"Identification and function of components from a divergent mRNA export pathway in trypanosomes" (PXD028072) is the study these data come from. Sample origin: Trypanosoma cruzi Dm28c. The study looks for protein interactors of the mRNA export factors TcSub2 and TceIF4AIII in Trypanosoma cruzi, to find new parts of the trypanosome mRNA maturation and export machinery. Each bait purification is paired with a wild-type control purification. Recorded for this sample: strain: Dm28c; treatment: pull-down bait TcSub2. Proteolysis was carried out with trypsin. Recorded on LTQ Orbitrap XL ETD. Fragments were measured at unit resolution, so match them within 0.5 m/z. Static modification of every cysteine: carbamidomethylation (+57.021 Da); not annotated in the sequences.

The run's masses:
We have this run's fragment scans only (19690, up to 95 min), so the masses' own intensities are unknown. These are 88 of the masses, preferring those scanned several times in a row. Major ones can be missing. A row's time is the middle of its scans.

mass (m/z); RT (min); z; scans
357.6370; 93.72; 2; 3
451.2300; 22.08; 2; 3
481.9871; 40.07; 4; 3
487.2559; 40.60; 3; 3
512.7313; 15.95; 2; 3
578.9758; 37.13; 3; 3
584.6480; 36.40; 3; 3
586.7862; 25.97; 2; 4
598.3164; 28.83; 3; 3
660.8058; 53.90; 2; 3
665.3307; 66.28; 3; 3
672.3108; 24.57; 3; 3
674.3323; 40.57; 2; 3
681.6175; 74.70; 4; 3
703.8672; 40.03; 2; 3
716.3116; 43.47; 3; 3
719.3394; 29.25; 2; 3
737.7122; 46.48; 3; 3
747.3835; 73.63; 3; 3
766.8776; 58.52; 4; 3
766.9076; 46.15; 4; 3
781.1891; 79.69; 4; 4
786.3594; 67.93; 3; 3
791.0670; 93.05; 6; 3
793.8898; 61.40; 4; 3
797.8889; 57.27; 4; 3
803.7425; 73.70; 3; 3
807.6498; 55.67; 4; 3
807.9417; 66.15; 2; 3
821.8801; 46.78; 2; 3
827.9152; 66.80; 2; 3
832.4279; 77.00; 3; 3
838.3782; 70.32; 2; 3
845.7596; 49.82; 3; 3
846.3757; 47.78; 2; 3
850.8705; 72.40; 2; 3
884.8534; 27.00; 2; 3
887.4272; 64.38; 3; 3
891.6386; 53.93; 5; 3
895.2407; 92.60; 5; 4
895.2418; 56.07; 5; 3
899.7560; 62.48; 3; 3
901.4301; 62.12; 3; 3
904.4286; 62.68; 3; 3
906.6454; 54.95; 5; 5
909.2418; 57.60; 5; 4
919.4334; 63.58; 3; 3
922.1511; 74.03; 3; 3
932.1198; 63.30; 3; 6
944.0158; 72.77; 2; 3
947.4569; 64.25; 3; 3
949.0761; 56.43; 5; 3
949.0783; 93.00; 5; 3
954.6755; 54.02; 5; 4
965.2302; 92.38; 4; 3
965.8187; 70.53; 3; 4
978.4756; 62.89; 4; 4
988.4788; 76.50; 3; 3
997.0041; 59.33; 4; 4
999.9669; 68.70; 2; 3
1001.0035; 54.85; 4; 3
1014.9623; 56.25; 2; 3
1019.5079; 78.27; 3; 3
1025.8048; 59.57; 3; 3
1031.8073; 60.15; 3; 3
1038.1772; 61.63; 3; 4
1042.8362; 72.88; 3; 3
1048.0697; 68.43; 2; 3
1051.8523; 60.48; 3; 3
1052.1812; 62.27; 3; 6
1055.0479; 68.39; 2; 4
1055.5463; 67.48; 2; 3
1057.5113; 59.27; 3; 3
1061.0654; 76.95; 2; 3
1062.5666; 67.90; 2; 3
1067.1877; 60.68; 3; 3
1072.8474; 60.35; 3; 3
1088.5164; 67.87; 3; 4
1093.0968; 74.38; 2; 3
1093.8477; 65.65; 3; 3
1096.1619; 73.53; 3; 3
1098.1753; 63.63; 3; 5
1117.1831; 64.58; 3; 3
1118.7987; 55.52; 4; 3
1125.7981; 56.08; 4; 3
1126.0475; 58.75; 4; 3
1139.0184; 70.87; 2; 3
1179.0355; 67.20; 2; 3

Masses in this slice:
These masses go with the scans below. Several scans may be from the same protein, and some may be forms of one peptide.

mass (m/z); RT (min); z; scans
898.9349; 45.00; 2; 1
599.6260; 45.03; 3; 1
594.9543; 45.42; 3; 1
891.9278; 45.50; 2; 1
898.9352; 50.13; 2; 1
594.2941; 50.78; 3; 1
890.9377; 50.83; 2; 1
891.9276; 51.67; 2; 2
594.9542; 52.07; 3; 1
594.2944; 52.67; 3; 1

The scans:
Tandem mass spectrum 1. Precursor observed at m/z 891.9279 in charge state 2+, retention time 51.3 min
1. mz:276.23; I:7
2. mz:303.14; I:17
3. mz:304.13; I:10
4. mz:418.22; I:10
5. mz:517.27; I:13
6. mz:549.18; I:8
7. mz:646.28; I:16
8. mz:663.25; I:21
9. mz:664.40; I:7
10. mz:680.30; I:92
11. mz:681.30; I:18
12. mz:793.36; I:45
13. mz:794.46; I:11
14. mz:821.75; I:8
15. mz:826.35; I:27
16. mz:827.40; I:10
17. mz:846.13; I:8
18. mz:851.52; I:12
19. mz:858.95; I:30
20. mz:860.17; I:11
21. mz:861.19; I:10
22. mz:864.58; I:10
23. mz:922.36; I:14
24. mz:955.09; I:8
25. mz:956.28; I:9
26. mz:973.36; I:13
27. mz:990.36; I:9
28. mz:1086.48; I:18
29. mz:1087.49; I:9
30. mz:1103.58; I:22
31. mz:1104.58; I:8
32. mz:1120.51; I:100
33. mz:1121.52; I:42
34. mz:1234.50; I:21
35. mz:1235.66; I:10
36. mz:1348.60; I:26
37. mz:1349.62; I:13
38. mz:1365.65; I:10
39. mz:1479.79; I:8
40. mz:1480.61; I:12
First choice: K[+27.9949]FMNNPTEIYVDQR, uncertain, 55%; [+27.9949]-KFMNNPTEIYVDQR, outside chance, 35%; something else, outside chance, 10%
The doubt is over which residue is modified.
Identified fragments for the first candidate: 1120.51 y9 | 680.30 y5 | 793.36 y6 | 1121.52 y9 M+1 | 1348.60 y11 | 1103.58 b9 or y9-NH3 | 663.25 b5 | 1234.50 y10 | 1086.48 b9-NH3 | 681.30 y5 M+1 | 303.14 y2 | 646.28 b5-NH3 | 922.36 y7 | 973.36 b8-NH3 | 517.27 y4 | 1349.62 y11 M+1 | 1480.61 b12 | 794.46 y6 M+1 | 1365.65 b11 | 304.13 b2 | 418.22 y3 or b3-NH3 | 1235.66 y10 M+1 | 1087.49 b9-NH3 M+1 | 990.36 b8 | 549.18 b4 | 1479.79 y12 | 276.23 a2 | 664.40 b5 M+1

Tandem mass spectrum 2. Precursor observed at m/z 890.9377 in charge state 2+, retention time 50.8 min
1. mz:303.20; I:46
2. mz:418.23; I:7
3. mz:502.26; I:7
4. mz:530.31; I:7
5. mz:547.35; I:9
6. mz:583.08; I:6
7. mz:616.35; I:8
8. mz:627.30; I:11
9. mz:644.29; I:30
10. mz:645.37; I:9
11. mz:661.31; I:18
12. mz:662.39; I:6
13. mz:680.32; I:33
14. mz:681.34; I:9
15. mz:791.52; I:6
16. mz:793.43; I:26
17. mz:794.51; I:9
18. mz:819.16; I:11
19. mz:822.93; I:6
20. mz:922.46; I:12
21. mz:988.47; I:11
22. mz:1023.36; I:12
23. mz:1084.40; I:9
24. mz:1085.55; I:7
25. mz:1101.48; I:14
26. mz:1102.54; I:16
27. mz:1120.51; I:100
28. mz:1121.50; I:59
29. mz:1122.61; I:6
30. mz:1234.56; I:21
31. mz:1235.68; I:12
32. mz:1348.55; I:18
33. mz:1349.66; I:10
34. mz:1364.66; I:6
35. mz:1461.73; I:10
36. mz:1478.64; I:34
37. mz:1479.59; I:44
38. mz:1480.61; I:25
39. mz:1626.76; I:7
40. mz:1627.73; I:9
First choice: [+26.0157]-KFMNNPTEIYVDQR, probable, 90%
Identified fragments: 1120.51 y9 | 1121.50 y9 M+1 | 303.20 y2 | 1479.59 y12 | 1478.64 b12 | 680.32 y5 | 644.29 b5-NH3 | 793.43 y6 | 1480.61 y12 M+1 | 1234.56 y10 | 661.31 b5 | 1348.55 y11 | 1102.54 y9-H2O | 1101.48 b9 | 922.46 y7 | 1023.36 y8 | 1235.68 y10 M+1 | 988.47 b8 | 1461.73 b12-NH3 or y12-H2O | 1349.66 y11 M+1 | 681.34 y5 M+1 | 547.35 b4 | 1084.40 b9-NH3 | 645.37 b5-NH3 M+1 | 1627.73 y13 M+1 | 794.51 y6 M+1 | 418.23 y3 | 1085.55 b9-NH3 M+1 | 1626.76 y13 | 530.31 b4-NH3

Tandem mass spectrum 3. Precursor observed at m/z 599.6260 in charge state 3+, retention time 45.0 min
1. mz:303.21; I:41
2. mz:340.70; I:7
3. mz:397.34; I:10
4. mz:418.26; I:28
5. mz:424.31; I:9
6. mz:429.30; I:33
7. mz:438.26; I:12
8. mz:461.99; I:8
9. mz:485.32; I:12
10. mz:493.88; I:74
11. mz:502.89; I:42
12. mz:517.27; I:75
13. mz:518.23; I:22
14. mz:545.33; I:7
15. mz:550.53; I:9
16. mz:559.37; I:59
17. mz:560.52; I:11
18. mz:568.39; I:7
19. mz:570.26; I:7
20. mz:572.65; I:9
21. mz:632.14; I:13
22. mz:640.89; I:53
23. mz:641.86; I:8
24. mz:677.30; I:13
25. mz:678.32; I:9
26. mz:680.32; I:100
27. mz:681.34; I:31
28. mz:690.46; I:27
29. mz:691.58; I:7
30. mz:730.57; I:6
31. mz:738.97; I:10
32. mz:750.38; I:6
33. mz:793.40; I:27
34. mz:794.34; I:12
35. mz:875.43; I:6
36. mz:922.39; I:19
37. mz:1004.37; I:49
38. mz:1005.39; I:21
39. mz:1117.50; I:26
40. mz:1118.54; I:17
Against scan 2, this peptide measures about 16.00 Da heavier. The peaks in common include scan 2's y2, y3, y5, y6 and y7. Moved by the same mass: that scan's b5 to 677.30, b8 to 1004.37, b9 to 1117.50.
First choice: [+26.0157]-KFM[+15.9949]NNPTEIYVDQR, favoured, 70%; something else, outside chance, 30%
Identified fragments: 680.32 y5 | 517.27 y4 | 493.88 b8-H2O++ | 559.37 b9++ | 640.89 b10++ | 1004.37 b8 | 502.89 b8++ | 303.21 y2 | 429.30 b7-H2O++ | 681.34 y5 M+1 | 418.26 y3 | 690.46 b11++ | 793.40 y6 | 1117.50 b9 | 518.23 y4 M+1 | 1005.39 b8 M+1 | 922.39 y7 | 1118.54 b9 M+1 | 677.30 b5 | 438.26 b7++ | 794.34 y6 M+1 | 397.34 y6++ | 738.97 b12-H2O++ | 461.99 y7++ | 340.70 y5++ | 545.33 b4-H2O | 875.43 b7

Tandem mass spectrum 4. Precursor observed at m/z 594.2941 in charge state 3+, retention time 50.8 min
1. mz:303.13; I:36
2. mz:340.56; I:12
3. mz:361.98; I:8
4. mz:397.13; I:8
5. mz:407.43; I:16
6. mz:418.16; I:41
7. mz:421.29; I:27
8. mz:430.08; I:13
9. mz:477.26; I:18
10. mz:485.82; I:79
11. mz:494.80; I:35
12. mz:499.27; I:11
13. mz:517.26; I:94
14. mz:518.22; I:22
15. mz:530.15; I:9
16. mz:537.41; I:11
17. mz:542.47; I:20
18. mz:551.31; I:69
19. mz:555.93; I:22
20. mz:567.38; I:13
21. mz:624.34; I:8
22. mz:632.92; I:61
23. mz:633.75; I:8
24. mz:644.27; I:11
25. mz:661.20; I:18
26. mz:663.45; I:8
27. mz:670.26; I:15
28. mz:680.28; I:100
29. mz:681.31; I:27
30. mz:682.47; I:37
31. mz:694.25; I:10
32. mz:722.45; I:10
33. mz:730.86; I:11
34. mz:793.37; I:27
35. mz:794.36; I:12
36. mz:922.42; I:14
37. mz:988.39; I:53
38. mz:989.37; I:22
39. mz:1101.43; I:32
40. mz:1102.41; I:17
Same neutral mass as scan 2, in a different charge state and at about the same time. Shared peaks include scan 2's b5, b8, b9, y2, y3, y5, y6 and y7.
First choice: [+26.0157]-KFMNNPTEIYVDQR, favoured, 65%; something else, outside chance, 35%
Identified fragments: 680.28 y5 | 517.26 y4 | 485.82 b8-H2O++ | 551.31 b9++ | 632.92 b10++ | 988.39 b8 | 418.16 y3 | 682.47 b11++ | 303.13 y2 | 494.80 b8++ | 1101.43 b9 | 421.29 b7-H2O++ | 681.31 y5 M+1 | 793.37 y6 | 518.22 y4 M+1 | 989.37 b8 M+1 | 661.20 b5 | 1102.41 b9 M+1 | 922.42 y7 | 430.08 b7++ | 340.56 y5++ | 794.36 y6 M+1 | 499.27 y4-H2O | 730.86 b12-H2O++ | 644.27 b5-NH3 | 530.15 b4-NH3 | 397.13 y6++

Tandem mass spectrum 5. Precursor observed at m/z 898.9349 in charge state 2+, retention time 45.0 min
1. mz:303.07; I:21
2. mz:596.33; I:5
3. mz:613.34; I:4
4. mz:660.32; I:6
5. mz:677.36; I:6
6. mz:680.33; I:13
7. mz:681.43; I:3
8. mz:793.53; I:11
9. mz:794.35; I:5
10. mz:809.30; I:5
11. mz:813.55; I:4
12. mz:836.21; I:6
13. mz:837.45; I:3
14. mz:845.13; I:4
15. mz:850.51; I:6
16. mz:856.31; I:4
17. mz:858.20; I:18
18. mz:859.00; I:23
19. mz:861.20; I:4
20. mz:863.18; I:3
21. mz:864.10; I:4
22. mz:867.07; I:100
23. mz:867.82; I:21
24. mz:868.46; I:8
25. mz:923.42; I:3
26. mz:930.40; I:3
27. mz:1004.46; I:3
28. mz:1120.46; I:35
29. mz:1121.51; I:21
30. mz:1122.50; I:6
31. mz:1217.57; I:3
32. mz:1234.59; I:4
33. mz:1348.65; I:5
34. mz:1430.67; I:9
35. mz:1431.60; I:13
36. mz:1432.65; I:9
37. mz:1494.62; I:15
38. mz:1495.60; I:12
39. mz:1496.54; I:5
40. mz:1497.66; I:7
Compared with scan 2, the neutral mass is about 15.99 Da heavier. Recurring here: scan 2's y2, y5, y6, y9, y10 and y11. Shifted by that mass: that scan's b5 to 677.36, b8 to 1004.46, b12 to 1494.62.
First choice: [+26.0157]-KFM[+15.9949]NNPTEIYVDQR, probable, 85%; something else, outside chance, 15%
Identified fragments: 1120.46 y9 | 1121.51 y9 M+1 | 303.07 y2 | 858.20 b7-NH3 | 1494.62 b12 | 680.33 y5 | 793.53 y6 | 660.32 b5-NH3 | 677.36 b5 | 794.35 y6 M+1 | 1348.65 y11 | 1234.59 y10 | 1004.46 b8 | 1217.57 y10-NH3 | 681.43 y5 M+1

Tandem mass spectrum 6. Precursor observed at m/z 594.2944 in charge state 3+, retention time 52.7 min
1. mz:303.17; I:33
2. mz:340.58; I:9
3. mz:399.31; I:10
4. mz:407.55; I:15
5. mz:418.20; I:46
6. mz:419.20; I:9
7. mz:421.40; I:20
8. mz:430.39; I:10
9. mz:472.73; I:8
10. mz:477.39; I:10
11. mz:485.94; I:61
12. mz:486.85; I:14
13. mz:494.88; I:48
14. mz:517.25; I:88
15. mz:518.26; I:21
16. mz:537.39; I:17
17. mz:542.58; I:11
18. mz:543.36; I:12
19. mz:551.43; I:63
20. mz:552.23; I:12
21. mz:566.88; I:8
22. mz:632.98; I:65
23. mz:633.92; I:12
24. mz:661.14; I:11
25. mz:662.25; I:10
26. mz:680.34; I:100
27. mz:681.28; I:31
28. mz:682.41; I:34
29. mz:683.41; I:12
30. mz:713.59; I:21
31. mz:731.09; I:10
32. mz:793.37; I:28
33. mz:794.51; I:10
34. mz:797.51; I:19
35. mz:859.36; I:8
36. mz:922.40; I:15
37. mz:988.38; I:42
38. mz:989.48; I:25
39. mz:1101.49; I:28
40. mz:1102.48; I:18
First choice: [+26.0157]-KFMNNPTEIYVDQR, uncertain, 50%; something else, uncertain, 50%
Identified fragments: 680.34 y5 | 517.25 y4 | 632.98 b10++ | 551.43 b9++ | 485.94 b8-H2O++ | 494.88 b8++ | 418.20 y3 | 988.38 b8 | 682.41 b11++ | 303.17 y2 | 681.28 y5 M+1 | 1101.49 b9 | 793.37 y6 | 989.48 b8 M+1 | 518.26 y4 M+1 | 421.40 b7-H2O++ | 1102.48 b9 M+1 | 922.40 y7 | 661.14 b5 | 794.51 y6 M+1 | 430.39 b7++ | 419.20 y3 M+1 | 340.58 y5++ | 859.36 b7

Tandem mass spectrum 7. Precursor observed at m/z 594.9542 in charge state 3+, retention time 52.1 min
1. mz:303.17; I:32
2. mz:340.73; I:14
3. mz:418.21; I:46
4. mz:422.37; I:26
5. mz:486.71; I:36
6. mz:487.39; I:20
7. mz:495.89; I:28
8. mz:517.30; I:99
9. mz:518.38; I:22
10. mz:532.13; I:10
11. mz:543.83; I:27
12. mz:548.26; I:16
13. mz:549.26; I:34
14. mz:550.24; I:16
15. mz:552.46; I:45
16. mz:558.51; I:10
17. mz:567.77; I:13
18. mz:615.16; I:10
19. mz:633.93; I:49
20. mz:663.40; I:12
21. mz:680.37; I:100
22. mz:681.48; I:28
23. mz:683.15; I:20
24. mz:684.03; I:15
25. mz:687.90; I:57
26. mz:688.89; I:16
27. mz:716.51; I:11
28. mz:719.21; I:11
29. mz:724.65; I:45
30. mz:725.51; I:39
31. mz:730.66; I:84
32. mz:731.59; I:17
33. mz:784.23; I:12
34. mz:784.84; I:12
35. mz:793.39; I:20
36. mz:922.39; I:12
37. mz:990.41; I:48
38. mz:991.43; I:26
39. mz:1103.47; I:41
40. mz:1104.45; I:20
First choice: [+27.9949]-KFMNNPTEIYVDQR, uncertain, 40%; KFMNNPT[+27.9949]EIYVDQR, outside chance, 20%; K[+27.9949]FMNNPTEIYVDQR, outside chance, 5%; something else, outside chance, 35%
The doubt is over which residue is modified.
Identified fragments for the first candidate: 680.37 y5 | 517.30 y4 | 633.93 b10++ | 990.41 b8 | 418.21 y3 | 552.46 b9++ | 1103.47 b9 | 486.71 b8-H2O++ | 549.26 b4 | 303.17 y2 | 681.48 y5 M+1 | 495.89 b8++ | 422.37 b7-H2O++ | 991.43 b8 M+1 | 518.38 y4 M+1 | 793.39 y6 | 683.15 b11++ | 1104.45 b9 M+1 | 550.24 b4 M+1 | 340.73 y5++ | 922.39 y7 | 663.40 b5 or y5-NH3 | 532.13 b4-NH3

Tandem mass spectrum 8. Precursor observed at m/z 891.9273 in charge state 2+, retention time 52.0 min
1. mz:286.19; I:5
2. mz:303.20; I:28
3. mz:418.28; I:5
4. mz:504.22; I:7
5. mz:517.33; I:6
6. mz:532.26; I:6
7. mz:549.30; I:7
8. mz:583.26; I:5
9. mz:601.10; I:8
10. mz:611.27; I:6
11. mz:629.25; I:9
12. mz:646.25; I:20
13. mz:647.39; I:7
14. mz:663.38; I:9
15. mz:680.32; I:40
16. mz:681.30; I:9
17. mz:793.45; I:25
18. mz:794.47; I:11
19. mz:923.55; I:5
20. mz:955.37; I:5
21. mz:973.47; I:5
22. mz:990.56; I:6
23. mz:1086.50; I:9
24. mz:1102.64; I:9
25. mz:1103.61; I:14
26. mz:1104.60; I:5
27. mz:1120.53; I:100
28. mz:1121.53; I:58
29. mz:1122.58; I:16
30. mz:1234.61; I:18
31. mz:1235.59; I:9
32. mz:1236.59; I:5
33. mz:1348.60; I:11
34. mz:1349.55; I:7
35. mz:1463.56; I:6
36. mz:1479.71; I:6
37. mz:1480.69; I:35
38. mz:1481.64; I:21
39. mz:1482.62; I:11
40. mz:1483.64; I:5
Against scan 2, the neutral mass is about 1.98 Da heavier. The peaks in common include that scan's y2, y5, y6, y9, y10 and y12.
First choice: [+27.9949]-KFMNNPTEIYVDQR, probable, 85%; something else, outside chance, 15%
Identified fragments: 1120.53 y9 | 1121.53 y9 M+1 | 680.32 y5 | 1480.69 b12 | 303.20 y2 | 793.45 y6 | 1481.64 b12 M+1 | 646.25 b5-NH3 | 1234.61 y10 | 1103.61 b9 | 1348.60 y11 or b11-NH3 | 794.47 y6 M+1 | 663.38 b5 | 1102.64 y9-H2O | 1235.59 y10 M+1 | 681.30 y5 M+1 | 1086.50 b9-NH3 | 647.39 b5-NH3 M+1 | 549.30 b4 | 990.56 b8 | 517.33 y4 | 1479.71 y12 | 1463.56 b12-NH3 | 532.26 b4-NH3 | 1104.60 b9 M+1 | 973.47 b8-NH3

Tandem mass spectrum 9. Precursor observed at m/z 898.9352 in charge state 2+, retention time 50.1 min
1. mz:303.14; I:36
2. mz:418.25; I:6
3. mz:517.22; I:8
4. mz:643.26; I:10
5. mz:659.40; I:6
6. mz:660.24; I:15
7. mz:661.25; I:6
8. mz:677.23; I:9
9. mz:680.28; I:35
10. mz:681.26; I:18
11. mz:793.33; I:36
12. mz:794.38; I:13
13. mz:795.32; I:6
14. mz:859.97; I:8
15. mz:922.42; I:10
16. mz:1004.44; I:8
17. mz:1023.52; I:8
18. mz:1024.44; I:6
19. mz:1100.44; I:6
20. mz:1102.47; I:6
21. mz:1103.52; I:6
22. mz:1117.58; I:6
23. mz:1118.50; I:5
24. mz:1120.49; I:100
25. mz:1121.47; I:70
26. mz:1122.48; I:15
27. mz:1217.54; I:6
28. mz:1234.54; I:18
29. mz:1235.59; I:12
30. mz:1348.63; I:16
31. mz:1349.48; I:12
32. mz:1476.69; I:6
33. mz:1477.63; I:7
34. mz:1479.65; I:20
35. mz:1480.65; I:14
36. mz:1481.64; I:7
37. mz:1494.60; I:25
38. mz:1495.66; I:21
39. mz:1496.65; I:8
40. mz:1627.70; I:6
Against scan 8, this peptide measures about 14.02 Da heavier. Shared peaks include scan 8's y2, y4, y5, y6, y9, y10 and y12. Moved by the same mass: scan 8's b5 to 677.23, b8 to 1004.44, b9 to 1117.58, b12 to 1494.60.
First choice: [+42.0106]-KFMNNPTEIYVDQR, probable, 90%
Identified fragments: 1120.49 y9 | 1121.47 y9 M+1 | 793.33 y6 | 303.14 y2 | 680.28 y5 | 1494.60 b12 | 1495.66 b12 M+1 | 1479.65 y12 | 1234.54 y10 | 681.26 y5 M+1 | 1348.63 y11 | 660.24 b5-NH3 | 1480.65 y12 M+1 | 794.38 y6 M+1 | 1235.59 y10 M+1 | 1349.48 y11 M+1 | 922.42 y7 | 677.23 b5 | 1004.44 b8 | 1023.52 y8 | 517.22 y4 | 1477.63 b12-NH3 | 1217.54 y10-NH3 | 1100.44 b9-NH3 | 1476.69 b12-H2O | 1103.52 y9-NH3 | 1117.58 b9 | 661.25 b5-NH3 M+1 | 1024.44 y8 M+1 | 1102.47 y9-H2O | 659.40 b5-H2O | 418.25 y3 | 1118.50 b9 M+1

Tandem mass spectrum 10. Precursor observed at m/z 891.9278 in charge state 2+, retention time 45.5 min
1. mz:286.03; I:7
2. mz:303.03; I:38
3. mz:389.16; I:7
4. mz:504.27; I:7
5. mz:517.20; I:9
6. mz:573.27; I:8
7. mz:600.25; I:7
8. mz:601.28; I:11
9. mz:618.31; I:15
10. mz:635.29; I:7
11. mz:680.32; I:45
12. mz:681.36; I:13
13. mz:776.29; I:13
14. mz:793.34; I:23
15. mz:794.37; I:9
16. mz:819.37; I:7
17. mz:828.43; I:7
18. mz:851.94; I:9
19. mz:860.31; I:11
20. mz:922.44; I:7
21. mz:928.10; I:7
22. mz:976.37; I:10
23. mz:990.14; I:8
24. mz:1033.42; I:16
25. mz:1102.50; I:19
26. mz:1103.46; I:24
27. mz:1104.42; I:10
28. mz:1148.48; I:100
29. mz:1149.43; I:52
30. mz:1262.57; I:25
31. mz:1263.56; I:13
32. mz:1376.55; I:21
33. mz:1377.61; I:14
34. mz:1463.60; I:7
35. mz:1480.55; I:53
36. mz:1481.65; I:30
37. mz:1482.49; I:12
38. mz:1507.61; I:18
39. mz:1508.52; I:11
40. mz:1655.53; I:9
Same precursor as scan 8, but 7 min earlier. A modification may sit on another residue here, which would move the fragments between the two sites. Shared peaks include that scan's b9, b12, y2, y4, y5 and y6.
First choice: KFMNNPT[+27.9949]EIYVDQR, probable, 90%
Identified fragments: 1148.48 y9 | 1480.55 b12 | 1149.43 y9 M+1 | 680.32 y5 | 303.03 y2 | 1481.65 b12 M+1 | 1262.57 y10 | 1103.46 b9 | 793.34 y6 | 1376.55 y11 | 1507.61 y12 | 1033.42 y8-H2O | 618.31 b5-NH3 | 1377.61 y11 M+1 | 776.29 y6-NH3 | 1263.56 y10 M+1 | 681.36 y5 M+1 | 1508.52 y12 M+1 | 1104.42 b9 M+1 | 794.37 y6 M+1 | 517.20 y4 | 286.03 y2-NH3 | 635.29 b5 | 389.16 b3-H2O | 1463.60 b12-NH3 | 504.27 b4-NH3 | 922.44 y7

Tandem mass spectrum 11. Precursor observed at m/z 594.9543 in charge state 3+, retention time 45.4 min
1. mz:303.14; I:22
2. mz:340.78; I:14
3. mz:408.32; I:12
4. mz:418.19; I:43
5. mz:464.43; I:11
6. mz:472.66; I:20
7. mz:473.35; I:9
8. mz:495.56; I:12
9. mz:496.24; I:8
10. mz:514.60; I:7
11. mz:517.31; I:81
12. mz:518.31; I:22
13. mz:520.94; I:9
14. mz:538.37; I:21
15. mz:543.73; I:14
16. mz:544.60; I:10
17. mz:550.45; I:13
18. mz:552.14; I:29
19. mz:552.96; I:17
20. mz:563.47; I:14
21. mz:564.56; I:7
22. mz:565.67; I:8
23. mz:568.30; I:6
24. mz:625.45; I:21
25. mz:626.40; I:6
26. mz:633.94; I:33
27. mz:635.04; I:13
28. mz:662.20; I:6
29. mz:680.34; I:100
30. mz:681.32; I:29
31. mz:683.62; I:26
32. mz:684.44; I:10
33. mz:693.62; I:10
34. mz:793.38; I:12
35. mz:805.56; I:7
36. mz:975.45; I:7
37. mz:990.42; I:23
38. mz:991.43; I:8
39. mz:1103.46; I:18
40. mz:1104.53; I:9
Same neutral mass as scan 10, at another charge and at about the same time. Shared peaks include scan 10's b9, y2, y4, y5 and y6.
First choice: KFMNNPT[+27.9949]EIYVDQR, favoured, 75%; [+27.9949]-KFMNNPTEIYVDQR, outside chance, 10%; something else, outside chance, 15%
The doubt is over which residue is modified.
Identified fragments for the first candidate: 680.34 y5 | 517.31 y4 | 418.19 y3 | 633.94 b10++ | 681.32 y5 M+1 | 552.14 b9++ | 683.62 b11++ | 990.42 b8 | 303.14 y2 | 518.31 y4 M+1 | 1103.46 b9 | 340.78 y5++ | 543.73 b9-NH3++ or b9-H2O++ | 793.38 y6 | 495.56 b8++ | 1104.53 b9 M+1 | 991.43 b8 M+1 | 565.67 y9-H2O++ | 662.20 y5-H2O

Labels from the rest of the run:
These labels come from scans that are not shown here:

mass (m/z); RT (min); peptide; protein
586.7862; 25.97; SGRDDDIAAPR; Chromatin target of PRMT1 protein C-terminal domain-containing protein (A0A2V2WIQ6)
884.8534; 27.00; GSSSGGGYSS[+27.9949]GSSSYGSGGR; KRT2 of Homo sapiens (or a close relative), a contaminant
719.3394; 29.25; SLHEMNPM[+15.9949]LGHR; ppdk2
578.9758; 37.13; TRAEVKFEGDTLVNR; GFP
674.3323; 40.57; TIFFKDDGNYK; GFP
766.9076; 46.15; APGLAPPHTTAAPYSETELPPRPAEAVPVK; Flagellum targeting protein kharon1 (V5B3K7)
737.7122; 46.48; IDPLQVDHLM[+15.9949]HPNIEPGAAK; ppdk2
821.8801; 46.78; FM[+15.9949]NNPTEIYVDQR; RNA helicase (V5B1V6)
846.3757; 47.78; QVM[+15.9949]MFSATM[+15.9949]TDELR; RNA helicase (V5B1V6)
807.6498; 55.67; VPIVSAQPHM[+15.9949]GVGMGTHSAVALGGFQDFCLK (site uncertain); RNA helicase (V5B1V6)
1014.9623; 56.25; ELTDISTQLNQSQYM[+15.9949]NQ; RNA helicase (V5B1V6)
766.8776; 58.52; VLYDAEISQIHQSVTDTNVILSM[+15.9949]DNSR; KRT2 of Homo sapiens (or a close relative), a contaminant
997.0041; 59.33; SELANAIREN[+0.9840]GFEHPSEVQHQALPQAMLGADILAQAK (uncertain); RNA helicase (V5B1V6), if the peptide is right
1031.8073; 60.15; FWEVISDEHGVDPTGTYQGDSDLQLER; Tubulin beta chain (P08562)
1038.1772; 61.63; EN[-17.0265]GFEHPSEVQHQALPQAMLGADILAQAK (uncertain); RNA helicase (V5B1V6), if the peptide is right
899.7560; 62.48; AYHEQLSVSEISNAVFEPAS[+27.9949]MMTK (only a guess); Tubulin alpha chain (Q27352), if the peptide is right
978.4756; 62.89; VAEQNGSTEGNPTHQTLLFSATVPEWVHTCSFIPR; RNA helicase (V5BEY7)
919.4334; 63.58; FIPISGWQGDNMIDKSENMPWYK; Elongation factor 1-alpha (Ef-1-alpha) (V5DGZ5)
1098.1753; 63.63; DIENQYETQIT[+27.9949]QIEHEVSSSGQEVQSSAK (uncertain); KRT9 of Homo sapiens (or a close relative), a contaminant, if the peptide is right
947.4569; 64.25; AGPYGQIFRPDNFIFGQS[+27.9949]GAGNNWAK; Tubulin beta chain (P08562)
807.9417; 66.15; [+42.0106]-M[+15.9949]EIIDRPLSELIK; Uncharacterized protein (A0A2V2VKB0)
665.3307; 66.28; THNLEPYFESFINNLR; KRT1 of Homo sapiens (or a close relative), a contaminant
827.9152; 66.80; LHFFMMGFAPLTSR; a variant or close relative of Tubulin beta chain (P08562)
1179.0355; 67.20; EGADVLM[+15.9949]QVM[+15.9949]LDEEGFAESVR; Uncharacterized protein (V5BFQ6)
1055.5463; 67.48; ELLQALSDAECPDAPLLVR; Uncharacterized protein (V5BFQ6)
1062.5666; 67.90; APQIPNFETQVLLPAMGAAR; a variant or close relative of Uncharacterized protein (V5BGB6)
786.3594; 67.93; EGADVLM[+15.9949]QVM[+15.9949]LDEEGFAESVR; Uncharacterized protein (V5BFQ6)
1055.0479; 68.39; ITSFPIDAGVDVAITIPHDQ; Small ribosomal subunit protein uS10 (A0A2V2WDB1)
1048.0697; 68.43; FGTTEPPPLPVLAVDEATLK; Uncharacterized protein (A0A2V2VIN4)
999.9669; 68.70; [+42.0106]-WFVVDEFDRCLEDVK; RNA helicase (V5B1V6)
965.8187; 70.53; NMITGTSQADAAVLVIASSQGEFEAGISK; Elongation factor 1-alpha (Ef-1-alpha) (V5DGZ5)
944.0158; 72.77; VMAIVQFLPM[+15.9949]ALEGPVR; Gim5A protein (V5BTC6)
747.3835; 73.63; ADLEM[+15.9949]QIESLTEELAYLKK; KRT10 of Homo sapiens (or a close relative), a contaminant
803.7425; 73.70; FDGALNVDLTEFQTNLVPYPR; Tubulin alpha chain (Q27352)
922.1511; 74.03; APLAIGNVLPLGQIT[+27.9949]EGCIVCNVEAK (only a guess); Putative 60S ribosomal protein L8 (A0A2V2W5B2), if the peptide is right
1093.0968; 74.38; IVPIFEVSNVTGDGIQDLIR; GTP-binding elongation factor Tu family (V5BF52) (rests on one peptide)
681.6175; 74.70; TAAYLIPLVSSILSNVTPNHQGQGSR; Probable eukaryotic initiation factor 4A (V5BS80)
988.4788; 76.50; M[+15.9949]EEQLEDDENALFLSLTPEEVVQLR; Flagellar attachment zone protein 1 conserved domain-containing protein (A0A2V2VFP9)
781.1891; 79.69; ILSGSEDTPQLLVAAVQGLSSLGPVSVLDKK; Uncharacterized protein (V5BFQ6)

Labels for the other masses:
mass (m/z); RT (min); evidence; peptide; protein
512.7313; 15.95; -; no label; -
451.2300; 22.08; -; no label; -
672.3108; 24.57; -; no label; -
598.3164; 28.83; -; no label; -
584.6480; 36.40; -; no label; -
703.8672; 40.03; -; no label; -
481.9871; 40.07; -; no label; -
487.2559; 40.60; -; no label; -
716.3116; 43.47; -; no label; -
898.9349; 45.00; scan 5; [+26.0157]-KFM[+15.9949]NNPTEIYVDQR; RNA helicase (V5B1V6)
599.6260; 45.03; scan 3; [+26.0157]-KFM[+15.9949]NNPTEIYVDQR (uncertain); RNA helicase (V5B1V6), if the peptide is right
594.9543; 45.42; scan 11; KFMNNPT[+27.9949]EIYVDQR (site uncertain); RNA helicase (V5B1V6)
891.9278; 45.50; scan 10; KFMNNPT[+27.9949]EIYVDQR; RNA helicase (V5B1V6)
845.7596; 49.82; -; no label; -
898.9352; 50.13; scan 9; [+42.0106]-KFMNNPTEIYVDQR; RNA helicase (V5B1V6)
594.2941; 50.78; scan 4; [+26.0157]-KFMNNPTEIYVDQR (uncertain); RNA helicase (V5B1V6), if the peptide is right
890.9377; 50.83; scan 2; [+26.0157]-KFMNNPTEIYVDQR; RNA helicase (V5B1V6)
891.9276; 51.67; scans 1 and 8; [+27.9949]-KFMNNPTEIYVDQR; RNA helicase (V5B1V6)
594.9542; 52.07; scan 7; [+27.9949]-KFMNNPTEIYVDQR (only a guess); RNA helicase (V5B1V6), if the peptide is right
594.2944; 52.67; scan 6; [+26.0157]-KFMNNPTEIYVDQR (only a guess); RNA helicase (V5B1V6), if the peptide is right
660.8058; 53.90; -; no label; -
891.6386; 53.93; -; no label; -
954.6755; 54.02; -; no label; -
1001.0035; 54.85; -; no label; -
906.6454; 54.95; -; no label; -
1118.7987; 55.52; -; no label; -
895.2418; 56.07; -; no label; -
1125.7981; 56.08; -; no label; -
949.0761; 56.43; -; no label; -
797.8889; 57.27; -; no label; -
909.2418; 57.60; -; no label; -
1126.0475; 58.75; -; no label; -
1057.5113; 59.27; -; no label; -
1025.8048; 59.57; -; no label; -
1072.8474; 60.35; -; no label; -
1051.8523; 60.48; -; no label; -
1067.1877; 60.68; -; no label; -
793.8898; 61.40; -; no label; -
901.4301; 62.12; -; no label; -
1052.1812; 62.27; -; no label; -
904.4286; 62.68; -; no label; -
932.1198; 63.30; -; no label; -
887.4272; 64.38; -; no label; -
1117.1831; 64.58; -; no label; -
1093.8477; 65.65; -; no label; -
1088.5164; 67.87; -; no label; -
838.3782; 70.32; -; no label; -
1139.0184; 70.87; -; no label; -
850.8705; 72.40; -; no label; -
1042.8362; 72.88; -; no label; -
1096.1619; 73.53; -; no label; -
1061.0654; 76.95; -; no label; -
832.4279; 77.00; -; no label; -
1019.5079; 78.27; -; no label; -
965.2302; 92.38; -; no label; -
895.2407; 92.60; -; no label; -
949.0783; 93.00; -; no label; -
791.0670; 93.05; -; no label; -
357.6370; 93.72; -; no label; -